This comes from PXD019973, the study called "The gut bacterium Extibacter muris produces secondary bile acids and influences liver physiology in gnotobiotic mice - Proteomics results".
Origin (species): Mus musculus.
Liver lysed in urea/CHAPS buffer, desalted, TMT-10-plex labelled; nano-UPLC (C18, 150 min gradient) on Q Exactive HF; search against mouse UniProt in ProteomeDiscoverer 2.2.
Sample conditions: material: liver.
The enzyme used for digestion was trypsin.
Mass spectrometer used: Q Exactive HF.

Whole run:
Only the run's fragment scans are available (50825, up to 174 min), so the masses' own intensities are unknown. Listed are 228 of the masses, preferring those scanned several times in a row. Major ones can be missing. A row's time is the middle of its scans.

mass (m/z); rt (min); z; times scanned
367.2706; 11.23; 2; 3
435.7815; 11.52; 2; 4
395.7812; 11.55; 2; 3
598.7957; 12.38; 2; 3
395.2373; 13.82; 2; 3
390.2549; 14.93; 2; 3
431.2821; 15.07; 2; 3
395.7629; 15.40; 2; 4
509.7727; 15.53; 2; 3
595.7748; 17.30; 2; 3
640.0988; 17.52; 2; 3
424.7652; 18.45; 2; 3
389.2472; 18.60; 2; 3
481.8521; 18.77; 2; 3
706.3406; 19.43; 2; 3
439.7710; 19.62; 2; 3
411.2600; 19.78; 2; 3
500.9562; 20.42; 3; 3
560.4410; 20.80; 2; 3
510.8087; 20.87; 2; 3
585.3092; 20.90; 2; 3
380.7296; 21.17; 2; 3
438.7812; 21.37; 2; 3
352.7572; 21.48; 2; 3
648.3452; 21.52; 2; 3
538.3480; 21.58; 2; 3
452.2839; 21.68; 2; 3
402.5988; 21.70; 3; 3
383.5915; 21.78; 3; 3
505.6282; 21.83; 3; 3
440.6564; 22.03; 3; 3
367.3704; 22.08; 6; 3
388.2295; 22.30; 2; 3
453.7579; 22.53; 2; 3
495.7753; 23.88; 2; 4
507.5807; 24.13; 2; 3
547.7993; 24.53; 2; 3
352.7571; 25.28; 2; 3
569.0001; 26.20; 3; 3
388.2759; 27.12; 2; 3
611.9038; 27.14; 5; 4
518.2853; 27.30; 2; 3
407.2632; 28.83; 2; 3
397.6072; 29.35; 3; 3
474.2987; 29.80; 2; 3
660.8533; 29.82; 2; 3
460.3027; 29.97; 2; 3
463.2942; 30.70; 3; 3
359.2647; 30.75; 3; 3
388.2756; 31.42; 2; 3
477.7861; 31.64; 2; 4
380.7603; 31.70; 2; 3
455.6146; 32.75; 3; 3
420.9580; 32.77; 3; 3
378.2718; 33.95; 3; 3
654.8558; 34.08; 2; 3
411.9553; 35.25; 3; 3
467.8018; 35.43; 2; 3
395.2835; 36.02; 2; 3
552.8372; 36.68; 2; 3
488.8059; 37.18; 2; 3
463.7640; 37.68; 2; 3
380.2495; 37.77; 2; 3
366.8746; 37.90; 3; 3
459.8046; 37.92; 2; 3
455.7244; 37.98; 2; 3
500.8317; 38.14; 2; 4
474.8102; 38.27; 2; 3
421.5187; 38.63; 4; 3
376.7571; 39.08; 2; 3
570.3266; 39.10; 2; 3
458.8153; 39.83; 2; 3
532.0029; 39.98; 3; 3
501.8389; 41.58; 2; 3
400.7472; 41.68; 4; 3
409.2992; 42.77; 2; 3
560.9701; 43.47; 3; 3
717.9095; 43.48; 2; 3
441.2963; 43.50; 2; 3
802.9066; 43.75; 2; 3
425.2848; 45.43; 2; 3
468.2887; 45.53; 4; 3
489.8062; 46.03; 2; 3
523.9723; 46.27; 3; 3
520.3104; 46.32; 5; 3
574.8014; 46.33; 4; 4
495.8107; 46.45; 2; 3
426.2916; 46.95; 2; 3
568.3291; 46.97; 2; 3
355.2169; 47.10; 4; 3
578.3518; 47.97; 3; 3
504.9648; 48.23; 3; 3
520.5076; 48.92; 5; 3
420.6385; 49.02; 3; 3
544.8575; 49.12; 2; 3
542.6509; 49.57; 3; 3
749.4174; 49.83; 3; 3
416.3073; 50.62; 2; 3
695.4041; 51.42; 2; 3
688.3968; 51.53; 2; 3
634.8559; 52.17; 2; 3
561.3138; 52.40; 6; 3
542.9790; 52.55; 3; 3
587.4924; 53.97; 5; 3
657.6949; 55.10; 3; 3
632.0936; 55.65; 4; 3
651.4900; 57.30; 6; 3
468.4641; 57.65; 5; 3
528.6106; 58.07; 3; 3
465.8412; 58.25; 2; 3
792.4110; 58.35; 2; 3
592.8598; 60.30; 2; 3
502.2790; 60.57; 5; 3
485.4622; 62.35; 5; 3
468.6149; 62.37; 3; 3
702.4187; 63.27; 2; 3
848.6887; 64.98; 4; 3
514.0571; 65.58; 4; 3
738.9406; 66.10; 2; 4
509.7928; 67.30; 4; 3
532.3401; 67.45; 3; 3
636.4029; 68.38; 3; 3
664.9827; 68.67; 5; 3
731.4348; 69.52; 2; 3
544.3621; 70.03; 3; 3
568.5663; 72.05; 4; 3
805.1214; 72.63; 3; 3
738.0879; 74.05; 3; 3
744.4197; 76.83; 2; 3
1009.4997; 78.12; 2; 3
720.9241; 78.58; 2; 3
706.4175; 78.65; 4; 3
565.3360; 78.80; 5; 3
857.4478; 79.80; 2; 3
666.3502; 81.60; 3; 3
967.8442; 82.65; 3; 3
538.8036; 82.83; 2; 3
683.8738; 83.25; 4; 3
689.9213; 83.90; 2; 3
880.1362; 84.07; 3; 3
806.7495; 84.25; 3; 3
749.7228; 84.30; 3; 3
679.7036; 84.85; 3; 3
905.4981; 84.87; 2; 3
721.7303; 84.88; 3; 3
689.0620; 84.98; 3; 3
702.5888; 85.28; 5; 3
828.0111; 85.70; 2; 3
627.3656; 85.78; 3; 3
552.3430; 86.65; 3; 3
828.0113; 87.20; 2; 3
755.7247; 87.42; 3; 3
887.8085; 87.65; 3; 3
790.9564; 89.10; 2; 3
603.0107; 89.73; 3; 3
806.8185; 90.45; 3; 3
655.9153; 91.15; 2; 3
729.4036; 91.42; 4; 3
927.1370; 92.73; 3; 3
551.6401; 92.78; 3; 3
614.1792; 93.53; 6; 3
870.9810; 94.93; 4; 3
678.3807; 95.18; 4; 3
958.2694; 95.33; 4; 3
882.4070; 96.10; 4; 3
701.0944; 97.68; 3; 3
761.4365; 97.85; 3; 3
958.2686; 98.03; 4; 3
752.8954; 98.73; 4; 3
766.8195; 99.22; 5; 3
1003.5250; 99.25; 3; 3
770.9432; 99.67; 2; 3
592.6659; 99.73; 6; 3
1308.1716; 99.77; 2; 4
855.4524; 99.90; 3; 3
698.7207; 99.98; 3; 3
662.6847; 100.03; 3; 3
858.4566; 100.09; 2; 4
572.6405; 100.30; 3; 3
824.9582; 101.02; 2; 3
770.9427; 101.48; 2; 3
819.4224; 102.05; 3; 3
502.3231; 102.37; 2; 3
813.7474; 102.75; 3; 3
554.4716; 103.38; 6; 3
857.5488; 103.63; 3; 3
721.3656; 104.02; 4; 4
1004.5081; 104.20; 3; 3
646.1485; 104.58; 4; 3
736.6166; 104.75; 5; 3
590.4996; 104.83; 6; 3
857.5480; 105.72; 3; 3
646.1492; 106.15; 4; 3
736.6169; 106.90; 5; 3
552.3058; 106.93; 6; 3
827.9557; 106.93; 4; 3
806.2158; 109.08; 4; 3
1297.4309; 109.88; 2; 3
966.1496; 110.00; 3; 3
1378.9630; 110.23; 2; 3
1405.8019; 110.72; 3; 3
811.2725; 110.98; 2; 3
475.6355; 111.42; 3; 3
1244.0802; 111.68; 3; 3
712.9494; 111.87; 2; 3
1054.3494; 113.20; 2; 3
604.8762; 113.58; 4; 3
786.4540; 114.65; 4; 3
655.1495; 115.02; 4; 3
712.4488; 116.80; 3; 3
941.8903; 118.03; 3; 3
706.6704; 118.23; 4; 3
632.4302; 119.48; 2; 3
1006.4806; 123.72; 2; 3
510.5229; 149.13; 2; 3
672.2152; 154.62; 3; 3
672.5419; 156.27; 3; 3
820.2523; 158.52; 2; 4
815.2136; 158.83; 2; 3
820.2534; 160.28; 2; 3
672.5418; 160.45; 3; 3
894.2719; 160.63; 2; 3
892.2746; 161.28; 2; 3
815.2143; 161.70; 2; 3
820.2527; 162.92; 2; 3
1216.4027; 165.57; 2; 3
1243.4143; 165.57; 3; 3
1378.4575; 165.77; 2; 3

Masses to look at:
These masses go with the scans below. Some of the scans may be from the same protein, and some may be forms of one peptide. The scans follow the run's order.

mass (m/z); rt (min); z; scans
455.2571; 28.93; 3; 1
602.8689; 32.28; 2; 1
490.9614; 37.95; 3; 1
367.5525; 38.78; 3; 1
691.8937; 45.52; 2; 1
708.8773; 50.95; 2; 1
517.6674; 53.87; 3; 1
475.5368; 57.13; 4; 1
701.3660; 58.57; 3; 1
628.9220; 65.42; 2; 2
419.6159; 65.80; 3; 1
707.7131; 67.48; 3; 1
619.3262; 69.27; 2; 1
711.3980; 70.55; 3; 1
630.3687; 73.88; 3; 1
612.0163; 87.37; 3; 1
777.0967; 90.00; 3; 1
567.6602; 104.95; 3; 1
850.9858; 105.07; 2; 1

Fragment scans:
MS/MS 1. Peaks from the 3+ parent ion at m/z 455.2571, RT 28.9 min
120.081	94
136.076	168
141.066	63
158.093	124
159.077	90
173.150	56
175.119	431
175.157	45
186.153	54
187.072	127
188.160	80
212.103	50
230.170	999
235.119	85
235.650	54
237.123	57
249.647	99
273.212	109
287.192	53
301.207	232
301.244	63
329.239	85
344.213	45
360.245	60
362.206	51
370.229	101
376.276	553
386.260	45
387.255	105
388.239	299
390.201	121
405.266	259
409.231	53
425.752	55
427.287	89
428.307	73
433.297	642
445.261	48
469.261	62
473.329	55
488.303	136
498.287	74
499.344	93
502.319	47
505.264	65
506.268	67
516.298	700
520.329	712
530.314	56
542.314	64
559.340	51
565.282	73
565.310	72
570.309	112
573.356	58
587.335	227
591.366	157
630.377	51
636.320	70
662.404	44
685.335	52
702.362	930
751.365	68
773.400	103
Putative IDs:
#1 (+229.16)-ASQADAASGK(+229.16) 99%
Source protein: D-beta-hydroxybutyrate dehydrogenase, mitochondrial (Bdh1, Q80XN0)
Interpreted peaks:
141.066,int AS-H2O
159.077,int AS
187.072,int AD
230.170,tag ion
273.212,a1
301.207,b1
360.245,a2
370.229,b2-H2O
376.276,y1
388.239,b2
433.297,y2
488.303,a3
498.287,b3-H2O
502.319,y3-H2O
516.298,b3
520.329,y3
559.340,a4
570.309,b4-NH3
573.356,y4-H2O
587.335,b4
591.366,y4
662.404,y5
685.335,b5-NH3
702.362,b5
773.400,b6

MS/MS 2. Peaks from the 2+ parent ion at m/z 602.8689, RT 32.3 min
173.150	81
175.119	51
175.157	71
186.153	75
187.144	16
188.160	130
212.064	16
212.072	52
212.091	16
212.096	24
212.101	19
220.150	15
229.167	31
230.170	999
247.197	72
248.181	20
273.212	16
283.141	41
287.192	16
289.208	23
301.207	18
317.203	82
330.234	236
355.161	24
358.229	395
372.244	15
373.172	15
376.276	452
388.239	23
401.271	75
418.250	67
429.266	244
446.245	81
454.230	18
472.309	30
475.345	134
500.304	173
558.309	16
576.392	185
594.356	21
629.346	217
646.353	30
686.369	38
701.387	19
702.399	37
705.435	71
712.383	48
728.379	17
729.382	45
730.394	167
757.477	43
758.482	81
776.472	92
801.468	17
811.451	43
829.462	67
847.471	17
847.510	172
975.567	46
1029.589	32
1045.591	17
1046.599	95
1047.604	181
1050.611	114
Putative IDs:
#1 (+229.16)-QAAETVK(+229.16) 99%
Source protein: Acyl-protein thioesterase 1 (Lypla1, P97823)
Interpreted peaks:
230.170,tag ion
330.234,a1
358.229,b1
373.172,int AAET
376.276,y1
401.271,a2
429.266,b2
472.309,a3
475.345,y2
500.304,b3
576.392,y3
594.356,p-NH3 2+
629.346,b4
702.399,a5
705.435,y4
712.383,b5-H2O
730.394,b5
776.472,y5
801.468,a6
811.451,b6-H2O
829.462,b6
847.510,y6

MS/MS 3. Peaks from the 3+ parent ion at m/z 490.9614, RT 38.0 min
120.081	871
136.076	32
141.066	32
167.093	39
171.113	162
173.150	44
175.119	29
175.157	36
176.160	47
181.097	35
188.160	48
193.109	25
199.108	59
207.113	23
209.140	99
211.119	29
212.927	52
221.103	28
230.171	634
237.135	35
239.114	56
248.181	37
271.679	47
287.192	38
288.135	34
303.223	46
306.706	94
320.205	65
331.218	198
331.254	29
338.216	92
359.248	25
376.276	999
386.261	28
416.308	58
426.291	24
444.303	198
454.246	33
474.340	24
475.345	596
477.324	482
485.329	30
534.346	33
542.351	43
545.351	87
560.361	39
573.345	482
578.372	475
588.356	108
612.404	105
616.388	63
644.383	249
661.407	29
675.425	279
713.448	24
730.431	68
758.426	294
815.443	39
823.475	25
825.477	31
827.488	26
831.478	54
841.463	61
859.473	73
Putative IDs:
#1 (+229.16)-TLEANTHVK(+229.16) 99%
Source protein: Tropomodulin-3 (Tmod3, Q9JHJ0)
Interpreted peaks:
209.140,int HV-CO
211.119,int TH-CO
221.103,int TH-H2O
230.171,tag ion
237.135,int HV
239.114,int TH
303.223,a1
306.706,y3 2+
331.218,b1
359.248,y1-NH3
376.276,y1
416.308,a2
426.291,b2-H2O
444.303,b2
475.345,y2
545.351,a3
573.345,b3
612.404,y3
616.388,a4
644.383,b4
713.448,y4
730.431,a5
758.426,b5
827.488,y5
831.478,a6
841.463,b6-H2O
859.473,b6

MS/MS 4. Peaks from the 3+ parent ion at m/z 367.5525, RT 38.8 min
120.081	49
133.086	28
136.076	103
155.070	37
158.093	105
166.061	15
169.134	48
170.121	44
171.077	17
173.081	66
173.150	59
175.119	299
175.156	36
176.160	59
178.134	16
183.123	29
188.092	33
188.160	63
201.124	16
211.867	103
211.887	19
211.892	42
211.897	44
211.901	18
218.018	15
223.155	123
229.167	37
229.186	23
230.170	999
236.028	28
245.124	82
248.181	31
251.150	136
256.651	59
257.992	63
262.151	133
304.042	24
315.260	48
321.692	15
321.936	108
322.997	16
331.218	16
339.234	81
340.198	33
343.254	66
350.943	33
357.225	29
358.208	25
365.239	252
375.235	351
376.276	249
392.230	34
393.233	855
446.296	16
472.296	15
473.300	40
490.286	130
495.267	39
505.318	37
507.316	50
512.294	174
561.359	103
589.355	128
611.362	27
Putative IDs:
#1 (+229.16)-YPVHLSR 99%
Source protein: dCTP pyrophosphatase 1 (Dctpp1, Q9QY93)
Interpreted peaks:
136.076,immonium Y
158.093,y1-NH3
175.119,y1
201.124,int LS
223.155,int HL-CO
230.170,tag ion
245.124,y2-NH3
251.150,int HL
256.651,y4 2+
262.151,y2
357.225,y3-H2O
358.208,y3-NH3
365.239,a1
375.235,y3
393.233,b1
490.286,b2
495.267,y4-NH3
512.294,y4
561.359,a3
589.355,b3
611.362,y5

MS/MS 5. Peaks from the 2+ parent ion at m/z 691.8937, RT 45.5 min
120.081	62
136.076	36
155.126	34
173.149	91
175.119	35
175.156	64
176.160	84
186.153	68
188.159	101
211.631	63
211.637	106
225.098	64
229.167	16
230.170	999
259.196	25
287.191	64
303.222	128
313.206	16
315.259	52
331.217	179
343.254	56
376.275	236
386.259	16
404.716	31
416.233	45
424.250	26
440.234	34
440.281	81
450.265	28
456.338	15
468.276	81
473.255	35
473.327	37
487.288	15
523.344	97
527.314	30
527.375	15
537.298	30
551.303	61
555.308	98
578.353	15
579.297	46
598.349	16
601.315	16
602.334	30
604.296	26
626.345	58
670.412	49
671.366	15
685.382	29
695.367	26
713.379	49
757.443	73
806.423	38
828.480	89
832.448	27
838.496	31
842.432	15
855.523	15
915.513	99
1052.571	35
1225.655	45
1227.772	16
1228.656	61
Putative IDs:
#1 (+229.16)-THSASFFK(+229.16) 99%
Source protein: D-dopachrome decarboxylase (Ddt, O35215)
Interpreted peaks:
120.081,immonium F
230.170,tag ion
303.222,a1
331.217,b1
376.275,y1
440.281,a2
450.265,b2-H2O
468.276,b2
523.344,y2
527.314,a3
537.298,b3-H2O
555.308,b3
598.349,a4
626.345,b4
670.412,y3
685.382,a5
695.367,b5-H2O
713.379,b5
757.443,y4
828.480,y5
842.432,b6-H2O
915.513,y6
1052.571,y7

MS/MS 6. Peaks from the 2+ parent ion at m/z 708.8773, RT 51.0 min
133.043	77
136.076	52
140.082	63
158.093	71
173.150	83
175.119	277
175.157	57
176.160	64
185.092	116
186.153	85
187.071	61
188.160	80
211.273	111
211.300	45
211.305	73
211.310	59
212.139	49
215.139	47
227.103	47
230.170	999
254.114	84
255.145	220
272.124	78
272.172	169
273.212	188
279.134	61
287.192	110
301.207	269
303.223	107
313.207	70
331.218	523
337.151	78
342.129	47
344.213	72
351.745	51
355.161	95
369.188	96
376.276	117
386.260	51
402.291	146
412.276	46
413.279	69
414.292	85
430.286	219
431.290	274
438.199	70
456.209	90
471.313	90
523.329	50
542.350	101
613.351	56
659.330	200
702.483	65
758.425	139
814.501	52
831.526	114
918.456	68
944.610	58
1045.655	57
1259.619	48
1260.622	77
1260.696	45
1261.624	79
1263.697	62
Putative IDs:
#1 (+229.16)-ALGATDC(+57.02)LNPR 99%
Source protein: All-trans-retinol dehydrogenase [NAD(+)] ADH4 (Adh4, Q9QYY9)
Interpreted peaks:
133.043,immonium C(cam)
158.093,y1-NH3
175.119,y1
230.170,tag ion
255.145,y2-NH3
272.172,y2
273.212,a1
301.207,b1
369.188,y3-NH3
414.292,b2
471.313,b3
542.350,b4
659.330,y5
758.425,b6
918.456,b7

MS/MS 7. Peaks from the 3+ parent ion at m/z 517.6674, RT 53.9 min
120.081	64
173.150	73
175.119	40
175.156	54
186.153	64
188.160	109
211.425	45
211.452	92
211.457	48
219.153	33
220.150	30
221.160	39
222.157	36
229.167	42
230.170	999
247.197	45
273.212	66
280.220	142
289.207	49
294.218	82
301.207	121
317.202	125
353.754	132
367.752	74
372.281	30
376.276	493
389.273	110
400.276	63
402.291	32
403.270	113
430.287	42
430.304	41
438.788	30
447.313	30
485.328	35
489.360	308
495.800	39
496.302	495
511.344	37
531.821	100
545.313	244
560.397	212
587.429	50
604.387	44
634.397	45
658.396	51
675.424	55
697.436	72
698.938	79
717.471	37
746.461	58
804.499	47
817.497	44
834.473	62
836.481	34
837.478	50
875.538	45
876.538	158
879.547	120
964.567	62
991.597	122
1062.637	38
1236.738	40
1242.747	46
Putative IDs:
#1 (+229.16)-K(+229.16)FAADAIK(+229.16) 99%
Source protein: Transaldolase (Taldo1, Q93092)
Interpreted peaks:
120.081,immonium F
230.170,tag ion
294.218,b1 2+
367.752,b2 2+
376.276,y1
403.270,b3 2+
438.788,b4 2+
489.360,y2
496.302,b5 2+
531.821,b6 2+
560.397,y3
587.429,b1
658.396,y4-NH3
675.424,y4
717.471,b2-NH3
746.461,y5
817.497,y6
964.567,y7
991.597,b5
1062.637,b6

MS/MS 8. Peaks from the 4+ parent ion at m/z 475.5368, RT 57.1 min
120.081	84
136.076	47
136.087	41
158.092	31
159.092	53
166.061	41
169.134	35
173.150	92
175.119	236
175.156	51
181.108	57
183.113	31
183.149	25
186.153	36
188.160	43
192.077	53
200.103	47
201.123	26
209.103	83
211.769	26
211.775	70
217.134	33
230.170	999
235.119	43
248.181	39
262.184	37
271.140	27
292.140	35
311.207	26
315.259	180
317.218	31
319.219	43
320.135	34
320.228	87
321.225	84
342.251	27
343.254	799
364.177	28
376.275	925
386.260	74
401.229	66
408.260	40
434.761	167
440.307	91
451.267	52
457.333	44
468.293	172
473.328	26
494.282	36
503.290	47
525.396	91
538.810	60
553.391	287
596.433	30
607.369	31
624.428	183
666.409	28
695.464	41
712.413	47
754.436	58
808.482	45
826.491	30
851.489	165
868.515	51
Putative IDs:
#1 (+229.16)-LPLAAQAHPFRPPVR 99%
Source protein: Inter alpha-trypsin inhibitor, heavy chain 4 (Itih4, A6X935)
Interpreted peaks:
120.081,immonium F
158.092,y1-NH3
175.119,y1
181.108,int AH-CO
200.103,int AQ
209.103,int AH
230.170,tag ion
235.119,int HP
271.140,int AAQ
315.259,a1
343.254,b1
401.229,int PFR
434.761,y7 2+
440.307,b2
451.267,y4-NH3
468.293,y4
503.290,y8 2+
525.396,a3
538.810,y9 2+
553.391,b3
596.433,a4
607.369,y5-NH3
624.428,b4
695.464,b5
754.436,y6-NH3
851.489,y7-NH3
868.515,y7

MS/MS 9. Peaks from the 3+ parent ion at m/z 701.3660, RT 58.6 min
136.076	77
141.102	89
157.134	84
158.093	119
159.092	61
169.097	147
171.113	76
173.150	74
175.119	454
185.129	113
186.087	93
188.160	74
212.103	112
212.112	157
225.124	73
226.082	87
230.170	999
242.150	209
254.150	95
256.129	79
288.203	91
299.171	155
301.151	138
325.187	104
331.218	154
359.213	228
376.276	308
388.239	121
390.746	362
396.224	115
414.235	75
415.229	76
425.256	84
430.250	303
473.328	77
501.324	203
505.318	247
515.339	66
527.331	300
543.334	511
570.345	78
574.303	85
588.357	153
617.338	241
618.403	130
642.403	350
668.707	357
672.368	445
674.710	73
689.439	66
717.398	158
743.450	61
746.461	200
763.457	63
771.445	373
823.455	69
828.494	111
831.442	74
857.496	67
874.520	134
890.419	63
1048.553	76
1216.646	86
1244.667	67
Putative IDs:
#1 (+229.16)-GTISENQAVGAGDPASELR isolated at M+1 90%
Source protein: dCTP pyrophosphatase 1 (Dctpp1, Q9QY93)
Interpreted peaks:
158.093,y1-NH3
175.119,y1
230.170,tag ion
288.203,y2
388.239,b2
473.328,a3
501.324,b3
570.345,b4-H2O
588.357,b4
672.368,y6
717.398,b5
831.442,b6

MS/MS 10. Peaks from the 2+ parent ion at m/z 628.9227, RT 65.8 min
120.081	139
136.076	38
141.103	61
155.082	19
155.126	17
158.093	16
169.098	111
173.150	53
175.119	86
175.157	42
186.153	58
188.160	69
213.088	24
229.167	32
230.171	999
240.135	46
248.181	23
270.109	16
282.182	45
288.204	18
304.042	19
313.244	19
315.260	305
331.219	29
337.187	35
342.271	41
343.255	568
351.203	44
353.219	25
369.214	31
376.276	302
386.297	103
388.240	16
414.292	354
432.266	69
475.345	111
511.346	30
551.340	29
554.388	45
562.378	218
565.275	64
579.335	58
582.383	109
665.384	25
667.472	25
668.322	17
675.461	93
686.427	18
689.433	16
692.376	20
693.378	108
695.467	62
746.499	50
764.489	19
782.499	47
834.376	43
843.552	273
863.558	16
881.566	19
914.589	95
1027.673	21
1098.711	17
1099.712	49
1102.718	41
Putative IDs:
#1 (+229.16)-LAPALSVK(+229.16) 99%
Source protein: Transaldolase (Taldo1, Q93092)
Interpreted peaks:
141.103,int AP-CO
169.098,int AP
230.171,tag ion
240.135,int APA
282.182,int PAL
315.260,a1
343.255,b1
353.219,int APAL
369.214,int PALS
376.276,y1
386.297,a2
414.292,b2
475.345,y2
511.346,b3
554.388,a4
562.378,y3
582.383,b4
667.472,a5
675.461,y4
695.467,b5
746.499,y5
764.489,b6-H2O
782.499,b6
843.552,y6
863.558,b7-H2O
881.566,b7
914.589,y7

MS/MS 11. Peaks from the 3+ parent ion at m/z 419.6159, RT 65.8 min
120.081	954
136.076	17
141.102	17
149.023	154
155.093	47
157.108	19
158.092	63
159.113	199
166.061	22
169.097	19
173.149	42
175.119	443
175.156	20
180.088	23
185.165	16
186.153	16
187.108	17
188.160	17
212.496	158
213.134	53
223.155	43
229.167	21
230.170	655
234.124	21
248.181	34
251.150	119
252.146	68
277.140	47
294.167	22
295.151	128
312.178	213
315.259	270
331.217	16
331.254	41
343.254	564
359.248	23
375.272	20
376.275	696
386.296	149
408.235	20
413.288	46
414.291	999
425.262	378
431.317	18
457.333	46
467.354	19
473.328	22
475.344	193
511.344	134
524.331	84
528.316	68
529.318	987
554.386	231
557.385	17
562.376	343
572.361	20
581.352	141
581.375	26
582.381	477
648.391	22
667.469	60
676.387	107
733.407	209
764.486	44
Same neutral mass as scan 10, at another charge and at about the same time. Recurring here: scan 10's b1, b2, b3, b4, y1, y2 and y3.
Putative IDs:
#1 (+229.16)-LAPALSVK(+229.16) 99%
Source protein: Transaldolase (Taldo1, Q93092)
Interpreted peaks:
230.170,tag ion
315.259,a1
343.254,b1
359.248,y1-NH3
376.275,y1
386.296,a2
414.291,b2
457.333,y2-H2O
475.344,y2
511.344,b3
554.386,a4
562.376,y3
582.381,b4
764.486,b6-H2O
Likely interfering peptide: (+229.16)-LADFGVLHR/3 at m/z 419.58, with y1 175.119, y2 312.178, y3 425.262, y4 524.331, b3 529.318, y5 581.352, b4 676.387, b5 733.407

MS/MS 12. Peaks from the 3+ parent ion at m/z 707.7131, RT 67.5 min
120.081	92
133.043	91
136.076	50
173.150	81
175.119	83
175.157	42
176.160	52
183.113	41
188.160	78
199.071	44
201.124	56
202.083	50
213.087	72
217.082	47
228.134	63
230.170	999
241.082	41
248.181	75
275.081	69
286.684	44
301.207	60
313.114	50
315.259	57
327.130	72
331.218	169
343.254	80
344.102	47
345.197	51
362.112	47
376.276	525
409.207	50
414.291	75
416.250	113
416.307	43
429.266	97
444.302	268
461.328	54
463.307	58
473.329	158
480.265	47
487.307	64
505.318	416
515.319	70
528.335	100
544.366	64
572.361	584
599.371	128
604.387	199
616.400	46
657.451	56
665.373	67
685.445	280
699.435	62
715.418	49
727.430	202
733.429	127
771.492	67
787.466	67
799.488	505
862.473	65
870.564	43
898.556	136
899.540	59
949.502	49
Putative IDs:
#1 (+229.16)-TIQLNVC(+57.02)NSEEVEK(+229.16) 99%
Source protein: D-beta-hydroxybutyrate dehydrogenase, mitochondrial (Bdh1, Q80XN0)
Interpreted peaks:
133.043,immonium C(cam)
199.071,int SE-H2O
202.083,int NS
217.082,int SE
228.134,int LN
230.170,tag ion
275.081,int C(+57.02)N
331.218,b1
344.102,int C(+57.02)NS-H2O
362.112,int C(+57.02)NS
376.276,y1
416.307,a2
444.302,b2
487.307,y2-H2O
505.318,y2
544.366,a3
572.361,b3
604.387,y3
657.451,a4
685.445,b4
715.418,y4-H2O
733.429,y4
771.492,a5
799.488,b5
862.473,y5
870.564,a6
898.556,b6
949.502,y6

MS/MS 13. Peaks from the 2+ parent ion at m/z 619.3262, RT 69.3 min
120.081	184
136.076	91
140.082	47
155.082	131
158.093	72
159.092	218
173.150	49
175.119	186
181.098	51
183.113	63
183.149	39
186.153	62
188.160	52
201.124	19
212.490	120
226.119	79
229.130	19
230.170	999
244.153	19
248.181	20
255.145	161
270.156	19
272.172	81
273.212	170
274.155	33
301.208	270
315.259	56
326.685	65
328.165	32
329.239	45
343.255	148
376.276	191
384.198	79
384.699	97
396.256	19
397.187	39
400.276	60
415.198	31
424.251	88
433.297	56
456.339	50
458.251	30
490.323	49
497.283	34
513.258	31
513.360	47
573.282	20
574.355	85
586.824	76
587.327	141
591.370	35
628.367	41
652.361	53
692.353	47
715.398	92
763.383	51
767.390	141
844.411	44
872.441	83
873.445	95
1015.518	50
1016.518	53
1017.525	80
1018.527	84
Putative IDs: unassigned

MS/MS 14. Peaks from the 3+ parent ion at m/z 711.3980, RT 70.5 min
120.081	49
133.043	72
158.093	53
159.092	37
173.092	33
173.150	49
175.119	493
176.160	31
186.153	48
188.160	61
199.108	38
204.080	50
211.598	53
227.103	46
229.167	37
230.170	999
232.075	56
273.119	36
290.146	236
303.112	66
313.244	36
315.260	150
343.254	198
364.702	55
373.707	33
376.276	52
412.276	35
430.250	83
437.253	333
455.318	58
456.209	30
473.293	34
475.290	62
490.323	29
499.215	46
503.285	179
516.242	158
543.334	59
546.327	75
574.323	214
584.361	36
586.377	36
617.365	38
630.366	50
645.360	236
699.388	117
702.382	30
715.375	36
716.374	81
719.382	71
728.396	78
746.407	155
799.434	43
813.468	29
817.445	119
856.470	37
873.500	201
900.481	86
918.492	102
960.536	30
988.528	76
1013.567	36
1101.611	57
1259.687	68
Putative IDs:
#1 (+229.16)-LC(+57.02)AATATILDK(+229.16)PEDR 99%
Source protein: D-dopachrome decarboxylase (Ddt, O35215)
Interpreted peaks:
133.043,immonium C(cam)
158.093,y1-NH3
173.092,int AT
175.119,y1
199.108,int PE-CO
204.080,int C(+57.02)A-CO
227.103,int PE
230.170,tag ion
232.075,int C(+57.02)A
273.119,y2-NH3
290.146,y2
303.112,int C(+57.02)AA
315.260,a1
343.254,b1
437.253,y5 2+
455.318,int K(+229.16)P
473.293,int DK(+229.16)
475.290,a2
499.215,y4-NH3
503.285,b2
516.242,y4
546.327,a3
574.323,b3
584.361,int K(+229.16)PE
586.377,int LDK(+229.16)
617.365,a4
645.360,b4
699.388,int DK(+229.16)PE
728.396,b5-H2O
746.407,b5
799.434,b6-H2O
817.445,b6
856.470,y5-NH3
873.500,y5
900.481,b7-H2O
918.492,b7
988.528,y6
1013.567,b8-H2O
1101.611,y7
1259.687,b10

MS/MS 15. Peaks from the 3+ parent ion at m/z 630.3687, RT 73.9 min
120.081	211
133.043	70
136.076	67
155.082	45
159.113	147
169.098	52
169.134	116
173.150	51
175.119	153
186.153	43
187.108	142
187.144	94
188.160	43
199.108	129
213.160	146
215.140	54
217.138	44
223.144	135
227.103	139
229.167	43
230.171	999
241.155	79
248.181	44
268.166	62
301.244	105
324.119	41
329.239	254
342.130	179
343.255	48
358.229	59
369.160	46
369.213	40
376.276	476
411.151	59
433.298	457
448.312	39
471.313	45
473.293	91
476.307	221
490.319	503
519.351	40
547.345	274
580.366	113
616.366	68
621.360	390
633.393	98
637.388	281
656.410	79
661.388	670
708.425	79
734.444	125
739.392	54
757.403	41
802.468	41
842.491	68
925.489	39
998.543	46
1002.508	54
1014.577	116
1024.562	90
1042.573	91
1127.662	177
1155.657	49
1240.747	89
Putative IDs:
#1 VSVTIRPGMTLLMNK(+229.16) 99%
Source protein: D-dopachrome decarboxylase (Ddt, O35215)
Interpreted peaks:
159.113,a2
169.098,b2-H2O
187.108,b2
230.171,tag ion
268.166,b3-H2O
369.213,b4-H2O
376.276,y1
473.293,y2-NH3
490.319,y2
621.360,y3
656.410,b6
734.444,y4
802.468,y12 2+
1014.577,a10
1024.562,b10-H2O
1042.573,b10
1127.662,a11
1155.657,b11

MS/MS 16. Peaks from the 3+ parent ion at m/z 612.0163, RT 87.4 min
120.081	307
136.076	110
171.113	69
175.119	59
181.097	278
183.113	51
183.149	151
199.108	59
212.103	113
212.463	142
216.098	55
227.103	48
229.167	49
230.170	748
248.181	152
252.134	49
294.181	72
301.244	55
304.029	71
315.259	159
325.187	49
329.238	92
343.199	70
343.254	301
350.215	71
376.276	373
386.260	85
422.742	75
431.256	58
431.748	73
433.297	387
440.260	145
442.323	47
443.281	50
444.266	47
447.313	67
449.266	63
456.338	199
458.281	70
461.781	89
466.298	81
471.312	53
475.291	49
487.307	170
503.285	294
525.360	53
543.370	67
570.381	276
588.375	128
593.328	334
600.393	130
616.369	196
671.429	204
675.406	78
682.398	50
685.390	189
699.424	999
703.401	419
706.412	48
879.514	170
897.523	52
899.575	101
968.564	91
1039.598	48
Putative IDs:
#1 (+229.16)-LC(+57.02)LSPLTNLC(+57.02)GK(+229.16) 99%
Source protein: All-trans-retinol dehydrogenase [NAD(+)] ADH4 (Adh4, Q9QYY9)
Interpreted peaks:
230.170,tag ion
315.259,a1
343.254,b1
376.276,y1
433.297,y2
475.291,a2
503.285,b2
588.375,a3
593.328,y3
616.369,b3
675.406,a4
685.390,b4-H2O
703.401,b4
706.412,y4

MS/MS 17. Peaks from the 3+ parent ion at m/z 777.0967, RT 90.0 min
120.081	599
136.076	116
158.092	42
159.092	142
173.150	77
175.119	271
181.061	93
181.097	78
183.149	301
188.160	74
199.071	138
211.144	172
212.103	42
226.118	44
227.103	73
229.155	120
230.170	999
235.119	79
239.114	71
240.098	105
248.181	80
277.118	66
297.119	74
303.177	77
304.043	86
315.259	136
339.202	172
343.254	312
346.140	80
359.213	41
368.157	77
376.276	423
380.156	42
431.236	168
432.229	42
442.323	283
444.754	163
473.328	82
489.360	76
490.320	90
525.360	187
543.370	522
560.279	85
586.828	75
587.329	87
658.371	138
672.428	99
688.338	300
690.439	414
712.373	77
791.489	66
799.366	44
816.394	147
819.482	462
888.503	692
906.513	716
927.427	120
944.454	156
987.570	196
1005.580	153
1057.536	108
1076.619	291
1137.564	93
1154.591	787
Putative IDs:
#1 (+229.16)-LVTFESVAVPLQQGAEQQR 99%
Source protein: Protein transport protein Sec31A (Sec31a, Q3UPL0)
Interpreted peaks:
120.081,immonium F
158.092,y1-NH3
175.119,y1
183.149,int PL-CO
211.144,int PL
230.170,tag ion
277.118,int FE
303.177,y2
315.259,a1
339.202,int PLQ
343.254,b1
431.236,y3
442.323,b2
525.360,b3-H2O
543.370,b3
560.279,y4
672.428,b4-H2O
688.338,y6
690.439,b4
791.489,a5
799.366,y7-NH3
816.394,y7
819.482,b5
888.503,b6-H2O
906.513,b6
927.427,y8-NH3
944.454,y8
987.570,b7-H2O
1005.580,b7
1057.536,y9
1076.619,b8
1137.564,y10-NH3
1154.591,y10

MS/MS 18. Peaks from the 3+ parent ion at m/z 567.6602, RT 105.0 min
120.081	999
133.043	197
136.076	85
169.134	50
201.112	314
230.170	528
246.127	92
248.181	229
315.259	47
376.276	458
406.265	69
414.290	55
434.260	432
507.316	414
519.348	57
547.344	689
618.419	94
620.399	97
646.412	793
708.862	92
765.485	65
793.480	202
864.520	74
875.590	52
Putative IDs:
#1 (+229.16)-GFLVFAGC(+57.02)LMK(+229.16) 99%
Source protein: D-beta-hydroxybutyrate dehydrogenase, mitochondrial (Bdh1, Q80XN0)
Interpreted peaks:
120.081,immonium F
133.043,immonium C(cam)
230.170,tag ion
376.276,y1
406.265,a2
434.260,b2
507.316,y2
519.348,a3
547.344,b3
618.419,a4
620.399,y3
646.412,b4
765.485,a5
793.480,b5
864.520,b6

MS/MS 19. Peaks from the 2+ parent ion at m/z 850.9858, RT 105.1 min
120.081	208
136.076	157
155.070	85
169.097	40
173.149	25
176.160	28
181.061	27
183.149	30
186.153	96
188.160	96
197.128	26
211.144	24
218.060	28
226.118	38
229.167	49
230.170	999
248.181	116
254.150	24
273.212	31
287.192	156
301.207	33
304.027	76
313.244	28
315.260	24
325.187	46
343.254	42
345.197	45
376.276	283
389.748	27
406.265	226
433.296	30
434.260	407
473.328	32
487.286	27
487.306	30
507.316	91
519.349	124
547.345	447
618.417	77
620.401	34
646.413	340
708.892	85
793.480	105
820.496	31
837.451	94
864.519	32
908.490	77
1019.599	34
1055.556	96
The same neutral mass as scan 18, in a different charge state and at about the same time. The peaks in common include scan 18's b2, b3, b4, b5, b6, y1, y2 and y3.
Putative IDs:
#1 (+229.16)-GFLVFAGC(+57.02)LMK(+229.16) 99%
Source protein: D-beta-hydroxybutyrate dehydrogenase, mitochondrial (Bdh1, Q80XN0)
Interpreted peaks:
120.081,immonium F
218.060,int GC(+57.02)
230.170,tag ion
287.192,b1
376.276,y1
406.265,a2
434.260,b2
507.316,y2
519.349,a3
547.345,b3
618.417,a4
620.401,y3
646.413,b4
793.480,b5
837.451,y5
864.519,b6
908.490,y6
1055.556,y7

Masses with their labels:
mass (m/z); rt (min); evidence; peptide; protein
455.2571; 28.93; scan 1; (+229.16)-ASQADAASGK(+229.16); Bdh1
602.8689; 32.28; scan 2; (+229.16)-QAAETVK(+229.16); Lypla1
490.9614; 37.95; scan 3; (+229.16)-TLEANTHVK(+229.16); Tmod3
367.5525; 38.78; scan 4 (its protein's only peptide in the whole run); (+229.16)-YPVHLSR; Dctpp1 (rests on one peptide)
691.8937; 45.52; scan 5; (+229.16)-THSASFFK(+229.16); Ddt
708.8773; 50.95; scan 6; (+229.16)-ALGATDC(+57.02)LNPR; Adh4
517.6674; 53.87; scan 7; (+229.16)-K(+229.16)FAADAIK(+229.16); Taldo1
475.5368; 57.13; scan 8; (+229.16)-LPLAAQAHPFRPPVR; Itih4
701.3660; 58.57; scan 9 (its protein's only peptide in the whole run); (+229.16)-GTISENQAVGAGDPASELR isolated at M+1; Dctpp1 (rests on one peptide)
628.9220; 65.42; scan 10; (+229.16)-LAPALSVK(+229.16); Taldo1
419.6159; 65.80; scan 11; (+229.16)-LAPALSVK(+229.16); Taldo1
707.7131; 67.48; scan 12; (+229.16)-TIQLNVC(+57.02)NSEEVEK(+229.16); Bdh1
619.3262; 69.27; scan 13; unknown; -
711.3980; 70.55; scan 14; (+229.16)-LC(+57.02)AATATILDK(+229.16)PEDR; Ddt
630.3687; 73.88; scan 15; VSVTIRPGMTLLMNK(+229.16); Ddt
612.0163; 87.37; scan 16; (+229.16)-LC(+57.02)LSPLTNLC(+57.02)GK(+229.16); Adh4
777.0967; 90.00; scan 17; (+229.16)-LVTFESVAVPLQQGAEQQR; Sec31a
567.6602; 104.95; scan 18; (+229.16)-GFLVFAGC(+57.02)LMK(+229.16); Bdh1
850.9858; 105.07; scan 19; (+229.16)-GFLVFAGC(+57.02)LMK(+229.16); Bdh1

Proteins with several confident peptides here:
- Scans 1, 12, 18 and 19: 3 peptides of D-beta-hydroxybutyrate dehydrogenase, mitochondrial (Bdh1, Q80XN0). These scans cover residues 47-56, 79-89 and 109-122 of its 343 residues.
- Scans 4 and 9: 2 peptides of dCTP pyrophosphatase 1 (Dctpp1, Q9QY93). These scans cover residues 129-135 and 147-165 of its 170 residues.
- Scans 5, 14 and 15: 3 peptides of D-dopachrome decarboxylase (Ddt, O35215). These scans cover residues 23-52 and 76-83 of its 118 residues.
- Scans 6 and 16: 2 peptides of All-trans-retinol dehydrogenase [NAD(+)] ADH4 (Adh4, Q9QYY9). These scans cover residues 103-114 and 239-249 of its 377 residues.
- Scans 7, 10 and 11: 2 peptides of Transaldolase (Taldo1, Q93092). These scans cover residues 270-277 and 314-321 of its 337 residues.